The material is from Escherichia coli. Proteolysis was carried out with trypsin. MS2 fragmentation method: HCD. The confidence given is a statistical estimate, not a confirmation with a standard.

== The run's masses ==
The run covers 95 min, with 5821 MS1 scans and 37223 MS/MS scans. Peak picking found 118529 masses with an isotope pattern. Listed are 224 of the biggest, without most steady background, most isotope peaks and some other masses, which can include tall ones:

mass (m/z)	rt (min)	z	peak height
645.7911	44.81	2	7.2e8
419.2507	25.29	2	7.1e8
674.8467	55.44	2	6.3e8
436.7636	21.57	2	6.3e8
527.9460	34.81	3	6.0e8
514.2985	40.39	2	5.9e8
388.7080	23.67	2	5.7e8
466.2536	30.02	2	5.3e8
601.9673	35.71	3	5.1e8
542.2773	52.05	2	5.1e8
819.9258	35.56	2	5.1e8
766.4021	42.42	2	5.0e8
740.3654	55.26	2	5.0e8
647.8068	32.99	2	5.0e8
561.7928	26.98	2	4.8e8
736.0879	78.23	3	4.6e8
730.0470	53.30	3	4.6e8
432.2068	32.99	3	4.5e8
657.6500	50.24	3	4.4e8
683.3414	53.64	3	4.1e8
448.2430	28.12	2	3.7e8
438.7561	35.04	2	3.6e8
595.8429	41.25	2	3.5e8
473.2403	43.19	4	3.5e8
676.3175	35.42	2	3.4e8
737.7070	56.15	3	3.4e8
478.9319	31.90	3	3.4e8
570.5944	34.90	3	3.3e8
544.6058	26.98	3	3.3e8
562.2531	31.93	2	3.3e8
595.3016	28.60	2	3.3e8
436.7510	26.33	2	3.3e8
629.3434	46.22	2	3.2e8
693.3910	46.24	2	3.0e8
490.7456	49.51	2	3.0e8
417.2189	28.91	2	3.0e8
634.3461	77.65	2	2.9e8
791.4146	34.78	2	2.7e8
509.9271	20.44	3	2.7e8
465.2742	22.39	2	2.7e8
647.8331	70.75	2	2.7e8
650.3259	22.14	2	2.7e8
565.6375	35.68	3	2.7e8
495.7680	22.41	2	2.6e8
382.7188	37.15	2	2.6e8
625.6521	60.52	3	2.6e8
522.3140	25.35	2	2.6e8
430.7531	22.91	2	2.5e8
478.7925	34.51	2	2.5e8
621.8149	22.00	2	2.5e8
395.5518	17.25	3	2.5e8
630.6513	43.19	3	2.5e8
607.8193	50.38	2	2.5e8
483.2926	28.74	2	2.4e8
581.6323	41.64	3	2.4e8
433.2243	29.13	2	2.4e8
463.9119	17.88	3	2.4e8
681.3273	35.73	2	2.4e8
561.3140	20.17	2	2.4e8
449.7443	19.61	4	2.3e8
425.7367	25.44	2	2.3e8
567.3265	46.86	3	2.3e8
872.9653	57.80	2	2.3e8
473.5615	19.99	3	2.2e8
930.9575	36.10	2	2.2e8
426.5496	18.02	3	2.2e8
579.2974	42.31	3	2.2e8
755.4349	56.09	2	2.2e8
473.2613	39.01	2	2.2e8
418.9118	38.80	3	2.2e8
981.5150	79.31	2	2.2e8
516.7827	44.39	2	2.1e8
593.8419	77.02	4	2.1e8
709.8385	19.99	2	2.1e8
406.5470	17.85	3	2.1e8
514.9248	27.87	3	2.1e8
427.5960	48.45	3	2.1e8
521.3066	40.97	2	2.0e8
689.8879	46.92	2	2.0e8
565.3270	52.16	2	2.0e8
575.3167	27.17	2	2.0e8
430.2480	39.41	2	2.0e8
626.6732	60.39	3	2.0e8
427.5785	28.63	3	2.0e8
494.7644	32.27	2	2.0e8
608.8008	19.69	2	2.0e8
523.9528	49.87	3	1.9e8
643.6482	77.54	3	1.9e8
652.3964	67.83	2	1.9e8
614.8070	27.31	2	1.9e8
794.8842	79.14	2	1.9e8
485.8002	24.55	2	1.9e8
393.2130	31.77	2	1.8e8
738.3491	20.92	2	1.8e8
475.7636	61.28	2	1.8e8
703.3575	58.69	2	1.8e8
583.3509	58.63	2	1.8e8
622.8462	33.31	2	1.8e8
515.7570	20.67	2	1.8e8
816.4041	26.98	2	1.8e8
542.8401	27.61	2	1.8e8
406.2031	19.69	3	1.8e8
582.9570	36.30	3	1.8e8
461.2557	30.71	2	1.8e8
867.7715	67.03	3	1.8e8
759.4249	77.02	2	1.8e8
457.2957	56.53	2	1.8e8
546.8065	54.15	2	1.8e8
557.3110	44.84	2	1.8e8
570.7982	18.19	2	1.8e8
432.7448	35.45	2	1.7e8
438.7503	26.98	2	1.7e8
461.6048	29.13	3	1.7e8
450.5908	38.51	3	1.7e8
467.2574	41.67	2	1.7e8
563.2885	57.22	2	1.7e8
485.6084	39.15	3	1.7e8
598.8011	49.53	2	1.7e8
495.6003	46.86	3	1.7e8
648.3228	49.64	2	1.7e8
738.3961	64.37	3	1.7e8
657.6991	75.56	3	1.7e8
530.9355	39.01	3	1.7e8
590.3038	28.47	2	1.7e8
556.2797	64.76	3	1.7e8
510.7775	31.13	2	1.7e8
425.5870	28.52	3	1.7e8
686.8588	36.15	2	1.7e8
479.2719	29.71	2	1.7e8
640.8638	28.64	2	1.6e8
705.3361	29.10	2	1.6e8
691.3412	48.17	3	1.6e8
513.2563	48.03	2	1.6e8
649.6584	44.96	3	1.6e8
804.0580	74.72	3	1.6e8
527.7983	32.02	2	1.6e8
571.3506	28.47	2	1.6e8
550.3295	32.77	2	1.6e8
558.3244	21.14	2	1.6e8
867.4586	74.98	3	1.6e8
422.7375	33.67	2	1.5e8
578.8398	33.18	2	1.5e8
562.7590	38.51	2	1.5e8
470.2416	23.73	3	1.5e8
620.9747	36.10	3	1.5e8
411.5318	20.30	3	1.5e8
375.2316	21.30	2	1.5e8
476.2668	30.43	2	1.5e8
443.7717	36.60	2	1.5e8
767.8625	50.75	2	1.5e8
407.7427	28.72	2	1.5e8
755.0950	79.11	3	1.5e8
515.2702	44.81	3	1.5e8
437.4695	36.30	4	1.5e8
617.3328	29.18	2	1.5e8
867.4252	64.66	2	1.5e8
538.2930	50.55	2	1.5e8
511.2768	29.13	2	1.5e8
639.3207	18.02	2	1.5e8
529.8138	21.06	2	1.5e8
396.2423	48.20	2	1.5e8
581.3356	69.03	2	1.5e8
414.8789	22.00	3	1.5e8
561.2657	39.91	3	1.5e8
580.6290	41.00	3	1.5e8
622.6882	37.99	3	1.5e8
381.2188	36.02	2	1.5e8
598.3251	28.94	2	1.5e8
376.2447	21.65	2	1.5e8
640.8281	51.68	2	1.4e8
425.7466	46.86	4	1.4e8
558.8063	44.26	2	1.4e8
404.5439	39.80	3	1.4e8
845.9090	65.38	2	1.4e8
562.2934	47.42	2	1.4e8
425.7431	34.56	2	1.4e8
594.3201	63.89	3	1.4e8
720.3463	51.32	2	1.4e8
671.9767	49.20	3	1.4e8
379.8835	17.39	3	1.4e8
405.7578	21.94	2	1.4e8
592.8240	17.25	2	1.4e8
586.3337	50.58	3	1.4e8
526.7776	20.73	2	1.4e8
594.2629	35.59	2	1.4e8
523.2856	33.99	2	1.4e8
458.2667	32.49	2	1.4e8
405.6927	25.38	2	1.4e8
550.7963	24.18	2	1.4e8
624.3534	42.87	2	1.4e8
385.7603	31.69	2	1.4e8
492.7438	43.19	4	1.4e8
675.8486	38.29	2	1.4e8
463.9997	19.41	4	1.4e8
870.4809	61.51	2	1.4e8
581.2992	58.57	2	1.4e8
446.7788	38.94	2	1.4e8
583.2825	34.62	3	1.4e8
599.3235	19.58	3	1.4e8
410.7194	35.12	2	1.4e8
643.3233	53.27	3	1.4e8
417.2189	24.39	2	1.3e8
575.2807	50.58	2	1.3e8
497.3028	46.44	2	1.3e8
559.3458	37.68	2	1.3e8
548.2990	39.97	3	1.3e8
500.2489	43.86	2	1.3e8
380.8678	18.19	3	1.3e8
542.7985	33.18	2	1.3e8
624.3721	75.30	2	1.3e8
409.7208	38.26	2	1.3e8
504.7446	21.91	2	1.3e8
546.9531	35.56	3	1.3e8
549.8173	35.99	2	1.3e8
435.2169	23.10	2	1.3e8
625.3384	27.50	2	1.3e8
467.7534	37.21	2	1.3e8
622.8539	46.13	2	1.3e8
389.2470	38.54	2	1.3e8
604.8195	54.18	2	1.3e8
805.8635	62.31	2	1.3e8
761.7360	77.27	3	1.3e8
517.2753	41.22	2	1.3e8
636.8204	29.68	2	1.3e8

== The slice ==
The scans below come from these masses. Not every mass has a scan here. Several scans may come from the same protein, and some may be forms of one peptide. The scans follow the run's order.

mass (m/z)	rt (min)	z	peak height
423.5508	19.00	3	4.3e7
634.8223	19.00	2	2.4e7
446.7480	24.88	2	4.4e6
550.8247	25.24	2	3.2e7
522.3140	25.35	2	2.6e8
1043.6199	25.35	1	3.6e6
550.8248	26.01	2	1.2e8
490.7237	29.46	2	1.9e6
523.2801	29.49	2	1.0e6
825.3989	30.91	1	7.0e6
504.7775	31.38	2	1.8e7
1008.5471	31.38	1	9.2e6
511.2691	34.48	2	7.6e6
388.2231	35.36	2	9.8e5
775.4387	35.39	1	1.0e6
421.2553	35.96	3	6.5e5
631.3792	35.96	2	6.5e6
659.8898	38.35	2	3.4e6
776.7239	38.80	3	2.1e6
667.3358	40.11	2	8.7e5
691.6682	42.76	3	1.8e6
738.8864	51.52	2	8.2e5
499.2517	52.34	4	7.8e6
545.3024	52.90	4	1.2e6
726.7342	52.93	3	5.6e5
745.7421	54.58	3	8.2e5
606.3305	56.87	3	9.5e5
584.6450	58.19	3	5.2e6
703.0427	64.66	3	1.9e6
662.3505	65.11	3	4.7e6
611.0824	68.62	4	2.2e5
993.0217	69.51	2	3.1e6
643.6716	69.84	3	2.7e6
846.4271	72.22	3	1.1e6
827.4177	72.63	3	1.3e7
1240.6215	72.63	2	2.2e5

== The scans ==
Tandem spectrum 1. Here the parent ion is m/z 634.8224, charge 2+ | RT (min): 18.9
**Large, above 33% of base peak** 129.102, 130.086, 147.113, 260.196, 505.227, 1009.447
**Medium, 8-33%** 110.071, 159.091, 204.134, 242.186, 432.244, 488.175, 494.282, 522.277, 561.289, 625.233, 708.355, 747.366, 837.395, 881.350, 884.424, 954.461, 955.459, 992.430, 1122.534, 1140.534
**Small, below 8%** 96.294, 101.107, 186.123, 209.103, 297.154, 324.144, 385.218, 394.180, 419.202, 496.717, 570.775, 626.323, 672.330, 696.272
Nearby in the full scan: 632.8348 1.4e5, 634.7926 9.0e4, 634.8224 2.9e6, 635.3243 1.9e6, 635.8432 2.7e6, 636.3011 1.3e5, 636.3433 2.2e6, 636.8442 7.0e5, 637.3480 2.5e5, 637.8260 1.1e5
Proposed sequence: KGQAHWEGDIK
Chance of being right: 0.99
Not ruled out: -
From: Peroxiredoxin OsmC (osmC, P0C0L2)
Fragment assignments: a1 = 101.11 | immonium H = 110.07 | y1-H2O = 129.10 | y1-NH3 = 130.09 | y1 = 147.11 | immonium W = 159.09 | b2 = 186.12 | AH internal = 209.10 | y2-H2O = 242.19 | y2 = 260.20 | b3-NH3 = 297.15 | HW internal = 324.14 | b4 = 385.22 | GQAH internal = 394.18 | b7++ = 419.20 | y4 = 432.24 | WEGD internal = 488.18 | a5 = 494.28 | b9-NH3++ = 496.72 | b9++ = 505.23 | b5 = 522.28 | y5 = 561.29 | y10++ = 570.78 | b6 = 708.36 | y6 = 747.37 | b7 = 837.40 | y7 = 884.42 | y8 = 955.46 | b9 = 1009.45 | b10 = 1122.53 | y10 = 1140.53

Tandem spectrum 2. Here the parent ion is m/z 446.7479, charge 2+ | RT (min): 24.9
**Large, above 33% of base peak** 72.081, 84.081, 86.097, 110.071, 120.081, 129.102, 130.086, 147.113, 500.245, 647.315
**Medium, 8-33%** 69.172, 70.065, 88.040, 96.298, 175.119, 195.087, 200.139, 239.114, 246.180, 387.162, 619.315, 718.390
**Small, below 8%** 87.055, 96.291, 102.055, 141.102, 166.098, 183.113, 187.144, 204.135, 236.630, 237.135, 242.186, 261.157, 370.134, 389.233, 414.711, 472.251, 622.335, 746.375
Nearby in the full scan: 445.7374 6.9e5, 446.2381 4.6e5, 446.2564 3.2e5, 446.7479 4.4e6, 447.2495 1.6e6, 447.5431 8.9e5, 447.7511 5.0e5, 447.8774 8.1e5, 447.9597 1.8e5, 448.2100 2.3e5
Proposed sequence: DRDIFVK
Chance of being right: 0.99
Not ruled out: -
From: D-xylose-binding periplasmic protein (xylF, P37387)
Fragment assignments: immonium V = 72.08 | immonium K-NH3 = 84.08 | immonium L/I = 86.10 | a1 = 88.04 | immonium F = 120.08 | y1-H2O = 129.10 | y1-NH3 = 130.09 | y1 = 147.11 | y2 = 246.18 | IF internal = 261.16 | b3-NH3 = 370.13 | b3 = 387.16 | y6++ = 389.23 | a4 = 472.25 | b4 = 500.25 | a5 = 619.32 | b5 = 647.32 | a6 = 718.39 | b6 = 746.38

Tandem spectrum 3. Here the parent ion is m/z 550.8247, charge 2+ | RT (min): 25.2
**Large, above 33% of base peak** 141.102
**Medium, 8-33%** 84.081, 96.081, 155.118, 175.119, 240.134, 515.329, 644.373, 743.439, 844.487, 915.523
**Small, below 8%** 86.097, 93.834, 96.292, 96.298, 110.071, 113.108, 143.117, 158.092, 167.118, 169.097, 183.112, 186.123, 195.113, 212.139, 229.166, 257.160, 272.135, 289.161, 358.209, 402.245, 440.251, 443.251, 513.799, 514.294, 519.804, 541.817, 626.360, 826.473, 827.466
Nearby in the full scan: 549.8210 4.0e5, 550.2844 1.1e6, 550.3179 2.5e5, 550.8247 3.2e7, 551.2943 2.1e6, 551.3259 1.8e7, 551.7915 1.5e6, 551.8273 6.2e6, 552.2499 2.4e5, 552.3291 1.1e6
Proposed sequence: [Carbamidomethyl]-KATVELLNR
Chance of being right: 0.90
Not ruled out: -
From: DNA protection during starvation protein (dps, P0ABT3)
Fragment assignments: immonium K-NH3 = 84.08 | immonium L/I = 86.10 | y1-NH3 = 158.09 | y1 = 175.12 | b1 = 186.12 | a2 = 229.17 | b2-NH3 = 240.13 | b2 = 257.16 | y2-NH3 = 272.14 | y2 = 289.16 | b3 = 358.21 | y3 = 402.25 | b4-NH3 = 440.25 | TVEL internal = 443.25 | y4 = 515.33 | prec-H2O++ = 541.82 | y5-H2O = 626.36 | y5 = 644.37 | y6 = 743.44 | y7-H2O = 826.47 | y7-NH3 = 827.47 | y7 = 844.49 | y8 = 915.52

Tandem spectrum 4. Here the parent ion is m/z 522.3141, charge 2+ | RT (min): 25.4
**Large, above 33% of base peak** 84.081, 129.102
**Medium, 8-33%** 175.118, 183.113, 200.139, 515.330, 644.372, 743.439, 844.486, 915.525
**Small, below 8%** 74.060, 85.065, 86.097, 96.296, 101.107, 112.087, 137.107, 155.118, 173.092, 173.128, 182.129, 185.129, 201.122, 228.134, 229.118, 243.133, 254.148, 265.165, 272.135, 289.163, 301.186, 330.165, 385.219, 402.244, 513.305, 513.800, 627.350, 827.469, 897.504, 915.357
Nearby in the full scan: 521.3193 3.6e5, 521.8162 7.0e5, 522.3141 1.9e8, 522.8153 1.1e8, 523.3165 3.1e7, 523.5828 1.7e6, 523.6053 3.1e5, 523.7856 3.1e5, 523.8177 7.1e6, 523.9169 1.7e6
Against scan 3, this peptide measures about 57.02 Da lighter. Recurring here: scan 3's y1, y2, y3, y4, y5, y6, y7 and y8. Moved by the same mass: scan 3's b2 to 200.14, b3 to 301.19.
Proposed sequence: KATVELLNR
Chance of being right: 0.99
Not ruled out: -
From: DNA protection during starvation protein (dps, P0ABT3)
Fragment assignments: immonium T = 74.06 | immonium K-NH3 = 84.08 | immonium L/I = 86.10 | a1 = 101.11 | immonium R-NH3 = 112.09 | AT internal = 173.09 | TV-CO internal = 173.13 | y1 = 175.12 | b2-H2O = 182.13 | b2-NH3 = 183.11 | b2 = 200.14 | TV internal = 201.12 | LN internal = 228.13 | VE internal = 229.12 | EL internal = 243.13 | y2-NH3 = 272.14 | y2 = 289.16 | b3 = 301.19 | TVE internal = 330.17 | y3-NH3 = 385.22 | y3 = 402.24 | prec-H2O++ = 513.31 | prec-NH3++ = 513.80 | y4 = 515.33 | y5-NH3 = 627.35 | y5 = 644.37 | y6 = 743.44 | y7 = 844.49 | y8 = 915.53

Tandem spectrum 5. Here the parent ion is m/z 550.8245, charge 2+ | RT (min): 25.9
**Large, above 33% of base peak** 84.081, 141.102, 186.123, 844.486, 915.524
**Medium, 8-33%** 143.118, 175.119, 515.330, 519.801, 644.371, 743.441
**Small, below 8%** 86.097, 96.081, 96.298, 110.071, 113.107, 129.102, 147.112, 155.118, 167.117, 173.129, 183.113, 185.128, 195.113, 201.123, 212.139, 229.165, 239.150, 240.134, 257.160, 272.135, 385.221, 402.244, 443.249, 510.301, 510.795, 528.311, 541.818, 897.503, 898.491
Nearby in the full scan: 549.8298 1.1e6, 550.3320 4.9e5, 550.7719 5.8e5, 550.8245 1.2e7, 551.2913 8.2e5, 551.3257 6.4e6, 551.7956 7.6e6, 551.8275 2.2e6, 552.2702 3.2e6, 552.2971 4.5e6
Same precursor as scan 3. Recurring here: scan 3's b2, y1, y3, y4, y5, y6, y7 and y8.
Proposed sequence: [Carbamidomethyl]-KATVELLNR
Chance of being right: 0.60
Not ruled out: K[Carbamidomethyl]ATVELLNR - 0.25
These differ only in where the modification sits.
From: DNA protection during starvation protein (dps, P0ABT3)
Fragment assignments for the leading candidate: immonium K-NH3 = 84.08 | immonium L/I = 86.10 | TV-CO internal = 173.13 | y1 = 175.12 | TV-H2O internal = 183.11 | b1 = 186.12 | TV internal = 201.12 | a2 = 229.17 | b2-H2O = 239.15 | b2-NH3 = 240.13 | b2 = 257.16 | y2-NH3 = 272.14 | y3-NH3 = 385.22 | y3 = 402.24 | TVEL internal = 443.25 | y4 = 515.33 | prec-H2O++ = 541.82 | y5 = 644.37 | y6 = 743.44 | y7 = 844.49 | y8-NH3 = 898.49 | y8 = 915.52

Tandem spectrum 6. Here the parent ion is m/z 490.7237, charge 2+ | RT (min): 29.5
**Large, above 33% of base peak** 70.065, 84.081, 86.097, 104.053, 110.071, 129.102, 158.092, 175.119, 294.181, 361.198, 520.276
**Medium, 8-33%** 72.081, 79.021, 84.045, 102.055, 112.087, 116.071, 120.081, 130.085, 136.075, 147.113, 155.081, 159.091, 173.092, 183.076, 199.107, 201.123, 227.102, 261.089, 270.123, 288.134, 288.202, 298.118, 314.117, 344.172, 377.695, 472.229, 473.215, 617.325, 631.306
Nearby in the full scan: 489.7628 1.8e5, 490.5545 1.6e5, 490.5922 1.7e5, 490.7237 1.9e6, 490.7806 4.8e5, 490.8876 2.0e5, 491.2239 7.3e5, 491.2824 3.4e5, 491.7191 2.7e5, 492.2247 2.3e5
Proposed sequence: EAMEPEFK
Chance of being right: 0.90
Not ruled out: -
From: Serine hydroxymethyltransferase (glyA, Q8XA55)
Fragment assignments: immonium P = 70.07 | immonium E-H2O = 84.05 | immonium K-NH3 = 84.08 | a1 = 102.06 | immonium M = 104.05 | immonium F = 120.08 | y1-H2O = 129.10 | y1-NH3 = 130.09 | y1 = 147.11 | a2 = 173.09 | b2-H2O = 183.08 | y2 = 294.18 | b3-H2O = 314.12 | y4 = 520.28 | y5-H2O = 631.31

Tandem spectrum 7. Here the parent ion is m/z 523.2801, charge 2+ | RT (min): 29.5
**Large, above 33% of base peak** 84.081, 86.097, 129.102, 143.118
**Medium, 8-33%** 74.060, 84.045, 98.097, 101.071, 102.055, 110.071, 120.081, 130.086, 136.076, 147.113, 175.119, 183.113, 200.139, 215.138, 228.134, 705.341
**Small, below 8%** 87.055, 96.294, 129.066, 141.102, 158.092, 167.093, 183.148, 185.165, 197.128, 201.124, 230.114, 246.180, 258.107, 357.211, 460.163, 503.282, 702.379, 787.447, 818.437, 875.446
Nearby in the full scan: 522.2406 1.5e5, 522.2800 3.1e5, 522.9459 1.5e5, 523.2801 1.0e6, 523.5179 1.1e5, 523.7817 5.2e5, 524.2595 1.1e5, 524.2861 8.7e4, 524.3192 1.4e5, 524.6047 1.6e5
Proposed sequence: EITPSTELR
Chance of being right: 0.75
Not ruled out: none of these - 0.25
From: Uncharacterized protein YeaO (yeaO, P76243), if the peptide is right
Fragment assignments: immonium T = 74.06 | immonium E-H2O = 84.05 | immonium L/I = 86.10 | a1 = 102.06 | y1-NH3 = 158.09 | y1 = 175.12 | a2 = 215.14 | y6 = 702.38

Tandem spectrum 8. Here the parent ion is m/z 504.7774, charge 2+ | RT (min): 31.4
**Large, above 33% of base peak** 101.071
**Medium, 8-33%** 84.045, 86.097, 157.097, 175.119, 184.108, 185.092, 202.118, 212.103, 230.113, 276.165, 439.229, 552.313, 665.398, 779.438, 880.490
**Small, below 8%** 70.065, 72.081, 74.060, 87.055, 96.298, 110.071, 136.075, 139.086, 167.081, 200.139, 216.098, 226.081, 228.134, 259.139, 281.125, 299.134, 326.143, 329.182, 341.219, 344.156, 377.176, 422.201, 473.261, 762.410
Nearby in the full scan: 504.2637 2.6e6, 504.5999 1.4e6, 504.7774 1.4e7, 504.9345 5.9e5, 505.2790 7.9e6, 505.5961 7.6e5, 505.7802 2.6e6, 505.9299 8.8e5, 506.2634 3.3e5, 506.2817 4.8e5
Proposed sequence: [Carbamidomethyl]-ATNLLYTR
Chance of being right: 0.90
Not ruled out: -
From: DNA protection during starvation protein (dps, P0ABT3)
Fragment assignments: immonium T = 74.06 | immonium L/I = 86.10 | immonium N = 87.06 | a1 = 101.07 | immonium Y = 136.08 | y1 = 175.12 | NL-CO internal = 200.14 | a2 = 202.12 | b2-H2O = 212.10 | TN internal = 216.10 | NL internal = 228.13 | b2 = 230.11 | y2-NH3 = 259.14 | y2 = 276.17 | b3-H2O = 326.14 | TNL internal = 329.18 | NLL internal = 341.22 | b3 = 344.16 | y3-NH3 = 422.20 | y3 = 439.23 | y4 = 552.31 | y5 = 665.40 | y6-NH3 = 762.41 | y6 = 779.44 | y7 = 880.49

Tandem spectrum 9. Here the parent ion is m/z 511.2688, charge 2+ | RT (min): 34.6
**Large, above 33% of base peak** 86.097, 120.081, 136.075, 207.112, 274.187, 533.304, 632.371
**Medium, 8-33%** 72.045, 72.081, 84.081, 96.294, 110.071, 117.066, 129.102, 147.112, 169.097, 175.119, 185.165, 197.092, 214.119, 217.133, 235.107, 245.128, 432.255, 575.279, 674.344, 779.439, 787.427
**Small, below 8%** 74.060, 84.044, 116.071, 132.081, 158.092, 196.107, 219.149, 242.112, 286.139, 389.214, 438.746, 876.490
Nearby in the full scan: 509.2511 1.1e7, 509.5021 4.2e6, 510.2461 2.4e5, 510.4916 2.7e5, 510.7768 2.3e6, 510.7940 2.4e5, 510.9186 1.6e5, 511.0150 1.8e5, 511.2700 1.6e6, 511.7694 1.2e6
Proposed sequence: YAIVAN[Deamidated]DVR
Chance of being right: 0.98
Not ruled out: -
From: DNA protection during starvation protein (dps, P0ABT3)
Fragment assignments: immonium V = 72.08 | immonium L/I = 86.10 | immonium Y = 136.08 | y1-NH3 = 158.09 | y1 = 175.12 | a2 = 207.11 | b2 = 235.11 | y2 = 274.19 | VAN[Deamidated] internal = 286.14 | y3 = 389.21 | y5 = 575.28 | y6 = 674.34 | y7 = 787.43

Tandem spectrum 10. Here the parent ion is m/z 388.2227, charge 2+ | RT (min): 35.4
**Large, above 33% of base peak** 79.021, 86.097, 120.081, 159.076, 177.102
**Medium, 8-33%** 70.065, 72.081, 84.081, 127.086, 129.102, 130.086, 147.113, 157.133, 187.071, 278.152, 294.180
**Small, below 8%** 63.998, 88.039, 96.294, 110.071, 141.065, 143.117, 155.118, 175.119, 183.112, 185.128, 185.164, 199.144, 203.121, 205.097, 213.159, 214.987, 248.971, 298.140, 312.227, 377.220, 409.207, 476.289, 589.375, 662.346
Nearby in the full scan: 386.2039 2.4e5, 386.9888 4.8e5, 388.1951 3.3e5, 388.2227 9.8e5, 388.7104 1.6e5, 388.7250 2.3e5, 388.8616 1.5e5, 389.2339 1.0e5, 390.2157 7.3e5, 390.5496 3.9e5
Proposed sequence: DALVVMK
Chance of being right: 0.99
Not ruled out: -
From: Acetyl-coenzyme A carboxylase carboxyl transferase subunit beta (accD, P0A9Q6)
Fragment assignments: immonium V = 72.08 | immonium K-NH3 = 84.08 | immonium L/I = 86.10 | a1 = 88.04 | y1-H2O = 129.10 | y1-NH3 = 130.09 | y1 = 147.11 | AL-CO internal = 157.13 | a2 = 159.08 | AL internal = 185.13 | LV-CO internal = 185.16 | b2 = 187.07 | VV internal = 199.14 | LV internal = 213.16 | y2 = 278.15 | LVV internal = 312.23 | y3 = 377.22 | y4 = 476.29 | y5 = 589.38

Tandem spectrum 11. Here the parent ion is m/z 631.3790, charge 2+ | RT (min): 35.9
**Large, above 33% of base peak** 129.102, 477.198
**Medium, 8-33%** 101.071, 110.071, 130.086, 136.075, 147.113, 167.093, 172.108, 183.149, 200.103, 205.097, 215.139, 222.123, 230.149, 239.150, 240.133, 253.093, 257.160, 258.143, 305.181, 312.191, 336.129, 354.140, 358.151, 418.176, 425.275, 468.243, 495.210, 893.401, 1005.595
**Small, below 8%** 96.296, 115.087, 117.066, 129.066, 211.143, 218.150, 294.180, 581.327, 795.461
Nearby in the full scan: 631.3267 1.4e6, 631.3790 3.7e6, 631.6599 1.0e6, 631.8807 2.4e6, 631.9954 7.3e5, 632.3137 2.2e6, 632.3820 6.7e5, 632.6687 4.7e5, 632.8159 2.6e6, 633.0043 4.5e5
Proposed sequence: KQPLTLLYSAK
Chance of being right: 0.99
Not ruled out: -
From: Uncharacterized protein YeaO (yeaO, P76243)
Fragment assignments: immonium Q = 101.07 | y1-H2O = 129.10 | y1-NH3 = 130.09 | immonium Y = 136.08 | y1 = 147.11 | y2 = 218.15 | b2-H2O = 239.15 | b2-NH3 = 240.13 | b2 = 257.16 | PLT-H2O internal = 294.18 | y3 = 305.18 | PLT internal = 312.19 | PLTL internal = 425.28 | y4 = 468.24 | y5 = 581.33 | y7 = 795.46 | y9 = 1005.60

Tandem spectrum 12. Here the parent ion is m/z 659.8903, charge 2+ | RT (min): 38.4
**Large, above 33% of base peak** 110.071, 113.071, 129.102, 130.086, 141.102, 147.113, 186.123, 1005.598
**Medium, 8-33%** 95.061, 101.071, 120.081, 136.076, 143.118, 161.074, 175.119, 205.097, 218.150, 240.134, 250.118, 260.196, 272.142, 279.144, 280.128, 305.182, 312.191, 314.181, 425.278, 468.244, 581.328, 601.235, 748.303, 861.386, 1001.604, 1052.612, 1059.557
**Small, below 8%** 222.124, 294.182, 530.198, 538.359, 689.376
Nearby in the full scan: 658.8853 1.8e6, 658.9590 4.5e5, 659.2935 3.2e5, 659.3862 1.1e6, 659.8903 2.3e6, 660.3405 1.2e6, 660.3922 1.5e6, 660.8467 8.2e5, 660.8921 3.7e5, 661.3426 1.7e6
Compared with scan 11, the neutral mass is about 57.02 Da heavier. Recurring here: scan 11's y1, y2, y3, y4, y5 and y9. Moved by the same mass: that scan's b2 to 314.18.
Proposed sequence: [Carbamidomethyl]-KQPLTLLYSAK
Chance of being right: 0.55
Not ruled out: K[Carbamidomethyl]QPLTLLYSAK - 0.35
These differ only in where the modification sits.
From: Uncharacterized protein YeaO (yeaO, P76243)
Fragment assignments for the leading candidate: immonium Q = 101.07 | y1-H2O = 129.10 | y1-NH3 = 130.09 | immonium Y = 136.08 | y1 = 147.11 | b1 = 186.12 | y2 = 218.15 | PLT-H2O internal = 294.18 | y3 = 305.18 | PLT internal = 312.19 | b2 = 314.18 | PLTL internal = 425.28 | y4 = 468.24 | PLTLL internal = 538.36 | y5 = 581.33 | y9 = 1005.60

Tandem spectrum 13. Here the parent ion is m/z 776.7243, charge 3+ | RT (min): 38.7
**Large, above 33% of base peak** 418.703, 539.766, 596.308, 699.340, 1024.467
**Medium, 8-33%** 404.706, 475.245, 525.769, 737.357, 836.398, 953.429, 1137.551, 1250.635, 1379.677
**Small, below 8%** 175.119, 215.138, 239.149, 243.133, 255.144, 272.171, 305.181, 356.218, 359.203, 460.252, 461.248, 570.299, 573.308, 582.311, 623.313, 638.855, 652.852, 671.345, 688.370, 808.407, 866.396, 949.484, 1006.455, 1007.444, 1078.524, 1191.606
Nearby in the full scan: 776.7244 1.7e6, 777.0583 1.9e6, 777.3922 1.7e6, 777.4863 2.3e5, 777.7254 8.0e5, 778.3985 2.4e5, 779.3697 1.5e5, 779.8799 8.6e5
Proposed sequence: [Carbamidomethyl]-VRQEEHIELIASENYTSPR
Chance of being right: 0.55
Not ruled out: VRQE[Carbamidomethyl]EHIELIASENYTSPR - 0.10; none of these - 0.35
These differ only in where the modification sits.
From: Serine hydroxymethyltransferase (glyA, Q8XA55), if the peptide is right
Fragment assignments for the leading candidate: y1 = 175.12 | IE-CO internal = 215.14 | IE internal = 243.13 | y2-NH3 = 255.14 | y2 = 272.17 | IEL internal = 356.22 | y3 = 359.20 | b6++ = 418.70 | y4 = 460.25 | b7++ = 475.25 | b8++ = 539.77 | b4 = 570.30 | b9++ = 596.31 | y5 = 623.31 | b10++ = 652.85 | a5 = 671.35 | b11++ = 688.37 | b5 = 699.34 | y6 = 737.36 | a6 = 808.41 | b6 = 836.40 | y7 = 866.40 | b7 = 949.48 | y8 = 953.43 | y9-H2O = 1006.46 | y9-NH3 = 1007.44 | y9 = 1024.47 | b8 = 1078.52 | y10 = 1137.55 | b9 = 1191.61 | y11 = 1250.64 | y12 = 1379.68

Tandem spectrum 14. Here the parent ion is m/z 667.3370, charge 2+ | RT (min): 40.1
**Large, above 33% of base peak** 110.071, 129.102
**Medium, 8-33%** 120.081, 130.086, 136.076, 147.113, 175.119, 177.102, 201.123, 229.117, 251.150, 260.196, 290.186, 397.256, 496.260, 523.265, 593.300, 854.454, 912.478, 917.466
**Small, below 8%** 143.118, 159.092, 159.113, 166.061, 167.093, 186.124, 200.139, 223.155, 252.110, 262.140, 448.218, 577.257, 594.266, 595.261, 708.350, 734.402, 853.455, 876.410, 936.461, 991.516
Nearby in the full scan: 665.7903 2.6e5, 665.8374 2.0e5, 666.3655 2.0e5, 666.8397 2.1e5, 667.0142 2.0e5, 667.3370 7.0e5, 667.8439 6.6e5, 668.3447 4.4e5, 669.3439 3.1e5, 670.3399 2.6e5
Proposed sequence: KTDLALDEWDK
Chance of being right: 0.90
Not ruled out: -
From: Uncharacterized protein YeaO (yeaO, P76243)
Fragment assignments: y1-H2O = 129.10 | y1-NH3 = 130.09 | y1 = 147.11 | immonium W = 159.09 | y2 = 262.14 | y3 = 448.22 | y4 = 577.26 | y7 = 876.41

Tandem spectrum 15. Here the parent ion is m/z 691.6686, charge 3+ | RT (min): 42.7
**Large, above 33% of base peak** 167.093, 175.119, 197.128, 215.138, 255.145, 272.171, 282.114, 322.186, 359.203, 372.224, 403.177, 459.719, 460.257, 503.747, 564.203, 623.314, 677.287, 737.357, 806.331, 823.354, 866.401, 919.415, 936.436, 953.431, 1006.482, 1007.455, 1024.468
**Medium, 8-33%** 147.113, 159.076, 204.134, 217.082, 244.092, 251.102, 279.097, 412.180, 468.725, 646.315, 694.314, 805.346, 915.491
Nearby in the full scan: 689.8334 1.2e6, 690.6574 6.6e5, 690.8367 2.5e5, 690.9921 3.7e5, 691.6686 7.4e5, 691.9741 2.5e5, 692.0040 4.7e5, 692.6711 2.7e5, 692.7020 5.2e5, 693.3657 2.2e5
Proposed sequence: QEEH[Carbamidomethyl]IELIASENYTSPR
Chance of being right: 0.50
Not ruled out: [Carbamidomethyl]-QEEHIELIASENYTSPR - 0.10; QE[Carbamidomethyl]EHIELIASENYTSPR - 0.05; QEE[Carbamidomethyl]HIELIASENYTSPR - 0.05; none of these - 0.30
These differ only in where the modification sits.
From: Serine hydroxymethyltransferase (glyA, Q8XA55), if the peptide is right
Fragment assignments for the leading candidate: AS internal = 159.08 | y1 = 175.12 | SE internal = 217.08 | EN internal = 244.09 | y2-NH3 = 255.15 | y2 = 272.17 | b4-H2O++ = 282.11 | y3 = 359.20 | b6-H2O++ = 403.18 | b6++ = 412.18 | b7-H2O++ = 459.72 | b7++ = 468.73 | b4-NH3 = 564.20 | y5 = 623.31 | b5-NH3 = 677.29 | b5 = 694.31 | y6 = 737.36 | b6-H2O = 805.35 | b6-NH3 = 806.33 | b6 = 823.35 | y7 = 866.40 | b7-NH3 = 919.42 | b7 = 936.44 | y8 = 953.43 | y9 = 1024.47

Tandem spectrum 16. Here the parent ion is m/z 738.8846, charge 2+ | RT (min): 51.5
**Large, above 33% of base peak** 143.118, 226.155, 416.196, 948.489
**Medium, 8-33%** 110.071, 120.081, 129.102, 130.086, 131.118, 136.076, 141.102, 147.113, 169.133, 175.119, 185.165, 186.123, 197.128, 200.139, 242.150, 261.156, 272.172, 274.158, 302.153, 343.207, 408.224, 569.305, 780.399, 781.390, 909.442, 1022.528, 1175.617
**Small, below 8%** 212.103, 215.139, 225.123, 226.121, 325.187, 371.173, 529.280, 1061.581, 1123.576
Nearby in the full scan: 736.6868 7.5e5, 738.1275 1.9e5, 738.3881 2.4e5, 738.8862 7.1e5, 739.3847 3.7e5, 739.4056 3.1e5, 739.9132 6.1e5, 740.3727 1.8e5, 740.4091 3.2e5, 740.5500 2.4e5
Proposed sequence: [Carbamidomethyl]-LMNLPAPNPEAPR
Chance of being right: 0.70
Not ruled out: none of these - 0.30
From: Acetyl-coenzyme A carboxylase carboxyl transferase subunit beta (accD, P0A9Q6), if the peptide is right
Fragment assignments: a1 = 143.12 | y1 = 175.12 | PN internal = 212.10 | y2 = 272.17 | a2 = 274.16 | b2 = 302.15 | NLP internal = 325.19 | y3 = 343.21 | b3 = 416.20 | b4 = 529.28 | y5 = 569.31 | y7 = 780.40 | y9 = 948.49 | y10 = 1061.58 | y11 = 1175.62

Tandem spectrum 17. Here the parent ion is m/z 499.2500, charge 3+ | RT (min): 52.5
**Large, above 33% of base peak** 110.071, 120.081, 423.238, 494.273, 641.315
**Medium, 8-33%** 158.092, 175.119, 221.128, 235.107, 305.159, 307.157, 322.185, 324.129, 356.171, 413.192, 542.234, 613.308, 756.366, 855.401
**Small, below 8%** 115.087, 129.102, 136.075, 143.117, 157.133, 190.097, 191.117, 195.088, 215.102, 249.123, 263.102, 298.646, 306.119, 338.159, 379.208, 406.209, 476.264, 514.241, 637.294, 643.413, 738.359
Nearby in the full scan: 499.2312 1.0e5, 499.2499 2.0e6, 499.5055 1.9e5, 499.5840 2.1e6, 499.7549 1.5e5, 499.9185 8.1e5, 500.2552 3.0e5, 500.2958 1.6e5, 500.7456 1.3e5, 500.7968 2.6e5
Proposed sequence: AFHGEVVDFATFR
Chance of being right: 0.99
Not ruled out: -
From: a variant or close relative of Uncharacterized protein YeaO (yeaO, P76243)
Fragment assignments: immonium H = 110.07 | immonium F = 120.08 | y1-NH3 = 158.09 | y1 = 175.12 | a2 = 191.12 | HG internal = 195.09 | VD internal = 215.10 | TF-CO internal = 221.13 | DF-CO internal = 235.11 | TF internal = 249.12 | DF internal = 263.10 | y2-NH3 = 305.16 | HGE-H2O internal = 306.12 | y2 = 322.19 | HGE internal = 324.13 | b3-H2O = 338.16 | b3 = 356.17 | y3-NH3 = 406.21 | b4 = 413.19 | y3 = 423.24 | y4-H2O = 476.26 | y4 = 494.27 | a5 = 514.24 | b5 = 542.23 | y6-H2O = 738.36 | y6 = 756.37 | b8 = 855.40

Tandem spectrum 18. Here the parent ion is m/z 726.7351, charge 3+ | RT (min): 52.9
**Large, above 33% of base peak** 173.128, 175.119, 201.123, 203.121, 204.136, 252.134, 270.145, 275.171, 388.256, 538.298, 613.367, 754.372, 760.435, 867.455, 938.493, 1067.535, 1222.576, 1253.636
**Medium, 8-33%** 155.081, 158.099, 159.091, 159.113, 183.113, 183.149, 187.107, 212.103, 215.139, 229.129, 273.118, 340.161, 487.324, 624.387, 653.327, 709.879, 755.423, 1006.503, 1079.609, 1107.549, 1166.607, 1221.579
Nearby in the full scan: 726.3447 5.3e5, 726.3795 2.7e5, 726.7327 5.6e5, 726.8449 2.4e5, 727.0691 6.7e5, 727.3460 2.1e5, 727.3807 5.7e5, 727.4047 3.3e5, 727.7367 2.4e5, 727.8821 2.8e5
Proposed sequence: KLNSAVFPGGQGGPLMHVIAGK
Chance of being right: 0.90
Not ruled out: -
From: Serine hydroxymethyltransferase (glyA, Q8XA55)
Fragment assignments: y2-NH3 = 187.11 | y2 = 204.14 | PGG internal = 212.10 | NSA internal = 273.12 | y3 = 275.17 | PGGQ internal = 340.16 | y4 = 388.26 | y5 = 487.32 | b6 = 613.37 | y6 = 624.39 | y15++ = 709.88 | y7 = 755.42 | b7 = 760.44 | y11 = 1079.61

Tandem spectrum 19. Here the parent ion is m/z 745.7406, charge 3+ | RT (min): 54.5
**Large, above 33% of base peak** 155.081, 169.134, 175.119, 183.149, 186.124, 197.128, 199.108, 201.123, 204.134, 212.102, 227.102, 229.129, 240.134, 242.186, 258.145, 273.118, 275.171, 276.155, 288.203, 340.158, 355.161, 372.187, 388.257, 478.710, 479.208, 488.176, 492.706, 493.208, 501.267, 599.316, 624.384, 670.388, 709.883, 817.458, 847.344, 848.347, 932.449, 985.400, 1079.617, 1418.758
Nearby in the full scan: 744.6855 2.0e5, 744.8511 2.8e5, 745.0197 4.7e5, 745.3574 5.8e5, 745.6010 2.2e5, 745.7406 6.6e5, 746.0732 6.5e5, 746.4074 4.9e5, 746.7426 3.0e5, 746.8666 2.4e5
Proposed sequence: [Carbamidomethyl]-KLNSAVFPGGQGGPLMHVIAGK
Chance of being right: 0.20
Not ruled out: K[Carbamidomethyl]LNSAVFPGGQGGPLMHVIAGK - 0.15; none of these - 0.65
These differ only in where the modification sits.
From: Serine hydroxymethyltransferase (glyA, Q8XA55), if the peptide is right
Fragment assignments for the leading candidate: b1 = 186.12 | y2 = 204.13 | PGG internal = 212.10 | y3-NH3 = 258.15 | NSA internal = 273.12 | y3 = 275.17 | NSAV internal = 372.19 | y4 = 388.26 | y6 = 624.38 | b6 = 670.39 | y15++ = 709.88 | b7 = 817.46 | y15 = 1418.76

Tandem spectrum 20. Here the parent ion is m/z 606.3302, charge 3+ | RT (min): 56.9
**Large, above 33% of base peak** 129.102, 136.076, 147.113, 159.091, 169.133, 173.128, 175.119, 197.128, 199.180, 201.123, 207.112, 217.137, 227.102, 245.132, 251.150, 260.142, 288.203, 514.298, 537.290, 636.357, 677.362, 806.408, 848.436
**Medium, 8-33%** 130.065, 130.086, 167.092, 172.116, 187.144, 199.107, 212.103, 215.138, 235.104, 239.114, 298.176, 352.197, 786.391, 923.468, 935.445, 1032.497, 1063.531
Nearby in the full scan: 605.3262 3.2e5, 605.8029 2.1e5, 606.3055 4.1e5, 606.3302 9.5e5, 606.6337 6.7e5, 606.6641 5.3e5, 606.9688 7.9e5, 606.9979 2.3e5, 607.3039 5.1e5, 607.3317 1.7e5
Proposed sequence: MILSLPVTNPDVPHAGR
Chance of being right: 0.90
Not ruled out: -
From: Hydrogenase-2 operon protein HybE (hybE, Q8XBW0)
Fragment assignments: y1 = 175.12 | a2 = 217.14 | b2 = 245.13 | SLP internal = 298.18 | y5 = 537.29 | y6 = 636.36 | y8 = 848.44 | y10 = 1063.53
Another precursor seems to contribute: LHTTFWPEEYPEIR/3 at m/z 606.63, with b2 = 251.15 | y2 = 288.20 | b3 = 352.20 | y4 = 514.30 | y5 = 677.36 | b6 = 786.39 | y6 = 806.41 | y7 = 935.45 | y8 = 1032.50

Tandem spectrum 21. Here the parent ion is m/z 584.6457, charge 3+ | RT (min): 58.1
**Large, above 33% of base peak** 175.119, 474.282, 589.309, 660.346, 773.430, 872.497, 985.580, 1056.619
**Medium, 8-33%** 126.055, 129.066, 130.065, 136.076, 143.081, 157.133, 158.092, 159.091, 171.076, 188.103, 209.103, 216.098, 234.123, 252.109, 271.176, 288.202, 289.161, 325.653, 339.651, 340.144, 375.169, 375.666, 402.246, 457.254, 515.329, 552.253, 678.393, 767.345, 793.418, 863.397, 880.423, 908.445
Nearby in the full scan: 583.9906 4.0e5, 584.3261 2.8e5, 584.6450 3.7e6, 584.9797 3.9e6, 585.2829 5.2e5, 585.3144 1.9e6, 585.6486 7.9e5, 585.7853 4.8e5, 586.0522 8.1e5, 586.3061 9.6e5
Proposed sequence: NTTQNHALVLADWLR
Chance of being right: 0.99
Not ruled out: -
From: Uncharacterized protein YeaO (yeaO, P76243)
Fragment assignments: y1-NH3 = 158.09 | immonium W = 159.09 | y1 = 175.12 | a2 = 188.10 | HA internal = 209.10 | b2 = 216.10 | NH internal = 252.11 | y2-NH3 = 271.18 | y2 = 288.20 | b6-H2O++ = 339.65 | b6-NH3++ = 340.14 | b7-H2O++ = 375.17 | b7-NH3++ = 375.67 | y3-NH3 = 457.25 | y3 = 474.28 | y4 = 589.31 | y5 = 660.35 | b7 = 767.35 | y6 = 773.43 | b8-NH3 = 863.40 | y7 = 872.50 | b8 = 880.42 | y8 = 985.58 | y9 = 1056.62

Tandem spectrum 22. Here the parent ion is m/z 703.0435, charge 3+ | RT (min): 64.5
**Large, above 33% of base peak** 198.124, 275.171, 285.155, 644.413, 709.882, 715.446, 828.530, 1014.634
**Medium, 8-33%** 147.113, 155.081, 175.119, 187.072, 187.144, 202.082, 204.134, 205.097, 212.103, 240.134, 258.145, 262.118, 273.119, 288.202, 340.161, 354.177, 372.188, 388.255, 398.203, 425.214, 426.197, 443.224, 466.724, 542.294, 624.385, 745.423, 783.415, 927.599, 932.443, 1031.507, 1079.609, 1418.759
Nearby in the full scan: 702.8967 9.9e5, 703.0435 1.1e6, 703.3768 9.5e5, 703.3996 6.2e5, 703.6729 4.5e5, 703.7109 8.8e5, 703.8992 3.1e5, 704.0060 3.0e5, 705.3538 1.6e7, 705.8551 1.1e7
Compared with scan 18, this peptide measures about 71.07 Da lighter. The peaks in common include scan 18's y2, y3, y4, y6, y11 and y15++. Moved by the same mass: that scan's b6 to 542.29 (b5 here).
Proposed sequence: [Carbamidomethyl]-LNSAVFPGGQGGPLMHVIAGK
Chance of being right: 0.70
Not ruled out: none of these - 0.30
From: Serine hydroxymethyltransferase (glyA, Q8XA55), if the peptide is right
Fragment assignments: y1 = 147.11 | y2 = 204.13 | PGG internal = 212.10 | y3-NH3 = 258.15 | NSA internal = 273.12 | y3 = 275.17 | b2 = 285.16 | PGGQ internal = 340.16 | b3-H2O = 354.18 | b3 = 372.19 | y4 = 388.26 | b4-H2O = 425.21 | b4-NH3 = 426.20 | b4 = 443.22 | b5 = 542.29 | y6 = 624.39 | y15++ = 709.88 | y16++ = 783.42 | y11 = 1079.61 | y15 = 1418.76

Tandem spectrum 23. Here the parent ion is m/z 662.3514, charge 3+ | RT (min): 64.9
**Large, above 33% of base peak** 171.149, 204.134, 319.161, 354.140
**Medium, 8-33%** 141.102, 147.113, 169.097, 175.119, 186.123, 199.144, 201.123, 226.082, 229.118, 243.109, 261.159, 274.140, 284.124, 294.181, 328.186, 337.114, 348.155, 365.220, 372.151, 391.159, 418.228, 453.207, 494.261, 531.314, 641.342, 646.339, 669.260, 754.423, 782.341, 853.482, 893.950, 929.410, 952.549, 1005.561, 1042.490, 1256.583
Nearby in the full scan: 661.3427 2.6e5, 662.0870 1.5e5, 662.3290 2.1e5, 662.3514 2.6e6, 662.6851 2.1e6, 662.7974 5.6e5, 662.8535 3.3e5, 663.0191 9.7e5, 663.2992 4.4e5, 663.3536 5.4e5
Proposed sequence: VVSGGTDNHLFLVDLVDK[Carbamidomethyl]
Chance of being right: 0.30
Not ruled out: VVSGGTDNHLFLVDLVD[Carbamidomethyl]K - 0.10; none of these - 0.60
These differ only in where the modification sits.
From: Serine hydroxymethyltransferase (glyA, Q8XA55), if the peptide is right
Fragment assignments for the leading candidate: a2 = 171.15 | y1-H2O = 186.12 | b2 = 199.14 | DL-CO internal = 201.12 | y1 = 204.13 | DL internal = 229.12 | LF internal = 261.16 | y2 = 319.16 | LVD internal = 328.19 | y3 = 418.23 | y4 = 531.31 | y5 = 646.34 | y16++ = 893.95 | y8 = 1005.56

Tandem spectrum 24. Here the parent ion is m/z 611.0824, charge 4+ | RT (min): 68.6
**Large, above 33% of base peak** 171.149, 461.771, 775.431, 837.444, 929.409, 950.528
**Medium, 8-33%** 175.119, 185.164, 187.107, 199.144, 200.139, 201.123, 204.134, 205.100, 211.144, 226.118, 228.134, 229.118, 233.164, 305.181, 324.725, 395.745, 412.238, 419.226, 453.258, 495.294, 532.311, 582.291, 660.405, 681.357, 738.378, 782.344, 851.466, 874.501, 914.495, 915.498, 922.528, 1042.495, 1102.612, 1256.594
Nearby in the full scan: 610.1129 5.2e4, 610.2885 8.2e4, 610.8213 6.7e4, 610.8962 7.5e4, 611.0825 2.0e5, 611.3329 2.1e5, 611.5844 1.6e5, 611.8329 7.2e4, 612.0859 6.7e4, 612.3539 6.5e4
Proposed sequence: VVSGGTDNHLFLVDLVDKNLTGK
Chance of being right: 0.90
Not ruled out: -
From: Serine hydroxymethyltransferase (glyA, Q8XA55)
Fragment assignments: a2 = 171.15 | y2-NH3 = 187.11 | b2 = 199.14 | y4-NH3++ = 201.12 | y2 = 204.13 | y3 = 305.18 | y5 = 532.31 | y6 = 660.41 | y7 = 775.43 | y8 = 874.50 | y10 = 1102.61

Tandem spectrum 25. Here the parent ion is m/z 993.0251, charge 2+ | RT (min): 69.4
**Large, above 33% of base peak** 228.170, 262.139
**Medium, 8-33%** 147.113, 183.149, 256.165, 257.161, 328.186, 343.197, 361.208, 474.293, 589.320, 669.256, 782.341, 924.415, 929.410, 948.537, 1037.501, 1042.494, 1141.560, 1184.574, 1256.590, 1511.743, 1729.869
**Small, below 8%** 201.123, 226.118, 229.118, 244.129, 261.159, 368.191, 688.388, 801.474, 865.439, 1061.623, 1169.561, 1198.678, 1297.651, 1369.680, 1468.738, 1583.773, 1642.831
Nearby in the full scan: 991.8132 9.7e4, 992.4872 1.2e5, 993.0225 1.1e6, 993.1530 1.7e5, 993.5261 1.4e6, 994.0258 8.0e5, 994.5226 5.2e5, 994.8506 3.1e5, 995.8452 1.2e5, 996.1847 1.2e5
Proposed sequence: [Carbamidomethyl]-VVSGGTDNHLFLVDLVDK
Chance of being right: 0.70
Not ruled out: none of these - 0.30
From: Serine hydroxymethyltransferase (glyA, Q8XA55), if the peptide is right
Fragment assignments: y1 = 147.11 | DL-CO internal = 201.12 | a2 = 228.17 | DL internal = 229.12 | y2-H2O = 244.13 | b2 = 256.17 | LF internal = 261.16 | y2 = 262.14 | LVD internal = 328.19 | b3 = 343.20 | y3 = 361.21 | y4 = 474.29 | y5 = 589.32 | y6 = 688.39 | y7 = 801.47 | y16++ = 865.44 | b9 = 924.42 | y8 = 948.54 | b10 = 1037.50 | y9 = 1061.62 | b11 = 1184.57 | y10 = 1198.68 | b12 = 1297.65 | b14 = 1511.74 | y15 = 1642.83 | y16 = 1729.87

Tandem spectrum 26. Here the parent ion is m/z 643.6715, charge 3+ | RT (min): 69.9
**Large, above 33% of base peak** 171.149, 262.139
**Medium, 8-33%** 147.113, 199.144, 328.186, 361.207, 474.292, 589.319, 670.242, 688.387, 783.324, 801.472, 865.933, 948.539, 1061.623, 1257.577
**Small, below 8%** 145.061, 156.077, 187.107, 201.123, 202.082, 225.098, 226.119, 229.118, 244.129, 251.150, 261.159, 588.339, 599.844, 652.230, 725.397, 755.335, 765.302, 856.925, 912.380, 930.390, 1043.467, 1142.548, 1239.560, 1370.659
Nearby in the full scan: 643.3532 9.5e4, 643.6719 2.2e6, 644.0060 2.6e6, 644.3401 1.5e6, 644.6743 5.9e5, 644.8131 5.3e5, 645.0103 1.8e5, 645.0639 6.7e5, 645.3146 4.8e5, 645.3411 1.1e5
Proposed sequence: VVSGGTDN[Deamidated]HLFLVDLVDK
Chance of being right: 0.90
Not ruled out: -
From: Serine hydroxymethyltransferase (glyA, Q8XA55)
Fragment assignments: SG internal = 145.06 | y1 = 147.11 | a2 = 171.15 | VS internal = 187.11 | b2 = 199.14 | DL-CO internal = 201.12 | SGG internal = 202.08 | DL internal = 229.12 | y2-H2O = 244.13 | HL internal = 251.15 | LF internal = 261.16 | y2 = 262.14 | LVD internal = 328.19 | y3 = 361.21 | y4 = 474.29 | y5 = 589.32 | y10++ = 599.84 | y6 = 688.39 | y7 = 801.47 | y16-H2O++ = 856.93 | y16++ = 865.93 | y8 = 948.54 | y9 = 1061.62

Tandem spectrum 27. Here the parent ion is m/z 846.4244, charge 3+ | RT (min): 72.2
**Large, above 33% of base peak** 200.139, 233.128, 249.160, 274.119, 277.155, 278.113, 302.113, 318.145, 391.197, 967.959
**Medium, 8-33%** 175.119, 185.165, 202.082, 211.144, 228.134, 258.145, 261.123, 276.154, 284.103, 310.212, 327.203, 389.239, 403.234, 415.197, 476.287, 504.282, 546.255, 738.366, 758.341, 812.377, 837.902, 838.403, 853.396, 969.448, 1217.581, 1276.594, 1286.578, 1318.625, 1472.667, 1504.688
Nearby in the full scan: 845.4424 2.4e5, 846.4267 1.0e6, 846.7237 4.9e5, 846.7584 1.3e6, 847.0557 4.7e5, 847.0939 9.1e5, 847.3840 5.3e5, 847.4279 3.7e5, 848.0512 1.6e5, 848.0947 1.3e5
Proposed sequence: LYNIVPYGIDATGH[Carbamidomethyl]IDYADLEK
Chance of being right: 0.70
Not ruled out: none of these - 0.30
From: Serine hydroxymethyltransferase (glyA, Q8XA55), if the peptide is right
Fragment assignments: NI-CO internal = 200.14 | NI internal = 228.13 | PY-CO internal = 233.13 | a2 = 249.16 | y2-H2O = 258.15 | PY internal = 261.12 | y2 = 276.15 | b2 = 277.16 | YN internal = 278.11 | IVP internal = 310.21 | PYG internal = 318.15 | NIV internal = 327.20 | y3 = 389.24 | b3 = 391.20 | a4 = 476.29 | b4 = 504.28 | PYGID internal = 546.26 | y6 = 738.37 | y15++ = 837.90 | y15++ iso1 = 838.40 | y7 = 853.40 | y17++ = 967.96 | y10 = 1217.58 | y11 = 1318.63 | y13 = 1504.69

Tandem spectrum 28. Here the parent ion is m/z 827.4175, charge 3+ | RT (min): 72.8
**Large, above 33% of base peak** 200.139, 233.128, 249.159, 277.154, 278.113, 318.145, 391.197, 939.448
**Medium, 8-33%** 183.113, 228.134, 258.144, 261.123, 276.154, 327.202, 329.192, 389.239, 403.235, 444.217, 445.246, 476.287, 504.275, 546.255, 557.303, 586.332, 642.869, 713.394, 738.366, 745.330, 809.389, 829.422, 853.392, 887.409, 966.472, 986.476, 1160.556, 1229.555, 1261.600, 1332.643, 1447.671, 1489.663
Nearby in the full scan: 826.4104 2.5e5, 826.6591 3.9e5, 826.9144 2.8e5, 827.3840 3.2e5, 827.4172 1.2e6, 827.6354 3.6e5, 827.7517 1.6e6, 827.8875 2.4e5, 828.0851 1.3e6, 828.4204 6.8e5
Proposed sequence: LYNIVPYGIDATGHIDYADLEK
Chance of being right: 0.99
Not ruled out: -
From: Serine hydroxymethyltransferase (glyA, Q8XA55)
Fragment assignments: NI-CO internal = 200.14 | NI internal = 228.13 | PY-CO internal = 233.13 | a2 = 249.16 | y2-H2O = 258.14 | PY internal = 261.12 | y2 = 276.15 | b2 = 277.15 | YN internal = 278.11 | PYG internal = 318.15 | NIV internal = 327.20 | y3 = 389.24 | b3 = 391.20 | PYGID internal = 546.26 | y6 = 738.37 | y15++ = 809.39 | y7 = 853.39 | y17++ = 939.45 | y8 = 966.47 | y10 = 1160.56 | y11 = 1261.60 | y12 = 1332.64 | y13 = 1447.67

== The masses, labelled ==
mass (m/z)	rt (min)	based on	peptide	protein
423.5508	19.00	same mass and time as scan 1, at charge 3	KGQAHWEGDIK	osmC
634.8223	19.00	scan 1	KGQAHWEGDIK	osmC
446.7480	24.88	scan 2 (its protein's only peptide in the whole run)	DRDIFVK	xylF (rests on one peptide)
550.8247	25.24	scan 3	[Carbamidomethyl]-KATVELLNR	dps
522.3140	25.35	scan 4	KATVELLNR	dps
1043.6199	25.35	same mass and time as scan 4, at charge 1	KATVELLNR	dps
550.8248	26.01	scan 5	[Carbamidomethyl]-KATVELLNR (site uncertain)	dps
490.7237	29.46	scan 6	EAMEPEFK	glyA
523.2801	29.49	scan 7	EITPSTELR (uncertain)	yeaO, if the peptide is right
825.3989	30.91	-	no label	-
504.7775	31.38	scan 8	[Carbamidomethyl]-ATNLLYTR	dps
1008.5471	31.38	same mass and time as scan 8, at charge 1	[Carbamidomethyl]-ATNLLYTR	dps
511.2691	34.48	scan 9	YAIVAN[Deamidated]DVR	dps
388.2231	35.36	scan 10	DALVVMK	accD
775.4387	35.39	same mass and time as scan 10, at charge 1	DALVVMK	accD
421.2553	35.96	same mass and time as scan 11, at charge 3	KQPLTLLYSAK	yeaO
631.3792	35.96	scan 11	KQPLTLLYSAK	yeaO
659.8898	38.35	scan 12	[Carbamidomethyl]-KQPLTLLYSAK (site uncertain)	yeaO
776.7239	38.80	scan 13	[Carbamidomethyl]-VRQEEHIELIASENYTSPR (uncertain)	glyA, if the peptide is right
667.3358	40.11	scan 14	KTDLALDEWDK	yeaO
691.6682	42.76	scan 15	QEEH[Carbamidomethyl]IELIASENYTSPR (only a guess)	glyA, if the peptide is right
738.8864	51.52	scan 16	[Carbamidomethyl]-LMNLPAPNPEAPR (uncertain)	accD, if the peptide is right
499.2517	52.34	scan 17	AFHGEVVDFATFR	a variant or close relative of yeaO
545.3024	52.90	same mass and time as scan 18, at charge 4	KLNSAVFPGGQGGPLMHVIAGK	glyA
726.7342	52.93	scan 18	KLNSAVFPGGQGGPLMHVIAGK	glyA
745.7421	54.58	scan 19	[Carbamidomethyl]-KLNSAVFPGGQGGPLMHVIAGK (only a guess)	glyA, if the peptide is right
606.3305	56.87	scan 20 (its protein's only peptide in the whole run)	MILSLPVTNPDVPHAGR	hybE (rests on one peptide)
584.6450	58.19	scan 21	NTTQNHALVLADWLR	yeaO
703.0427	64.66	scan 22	[Carbamidomethyl]-LNSAVFPGGQGGPLMHVIAGK (uncertain)	glyA, if the peptide is right
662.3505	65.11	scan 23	VVSGGTDNHLFLVDLVDK[Carbamidomethyl] (only a guess)	glyA, if the peptide is right
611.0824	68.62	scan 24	VVSGGTDNHLFLVDLVDKNLTGK	glyA
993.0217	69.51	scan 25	[Carbamidomethyl]-VVSGGTDNHLFLVDLVDK (uncertain)	glyA, if the peptide is right
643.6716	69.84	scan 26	VVSGGTDN[Deamidated]HLFLVDLVDK	glyA
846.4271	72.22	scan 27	LYNIVPYGIDATGH[Carbamidomethyl]IDYADLEK (uncertain)	glyA, if the peptide is right
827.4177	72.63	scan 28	LYNIVPYGIDATGHIDYADLEK	glyA
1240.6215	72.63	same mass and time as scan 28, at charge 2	LYNIVPYGIDATGHIDYADLEK	glyA

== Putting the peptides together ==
- Scans 3, 4, 5, 8 and 9: 3 peptides of DNA protection during starvation protein (dps, P0ABT3). These scans cover residues 11-18, 27-35 and 125-133 of its 167 residues.
- Scans 6, 18, 24, 26 and 28: 5 peptides of Serine hydroxymethyltransferase (glyA, Q8XA55). These scans cover residues 139-160, 251-272, 278-285 and 309-331 of its 417 residues. Scans 13, 15, 19, 22, 23, 25 and 27 may belong here too.
- Scans 11, 12, 14, 17 and 21: 4 peptides of Uncharacterized protein YeaO (yeaO, P76243) or of its close relatives. Scan 7 may belong here too.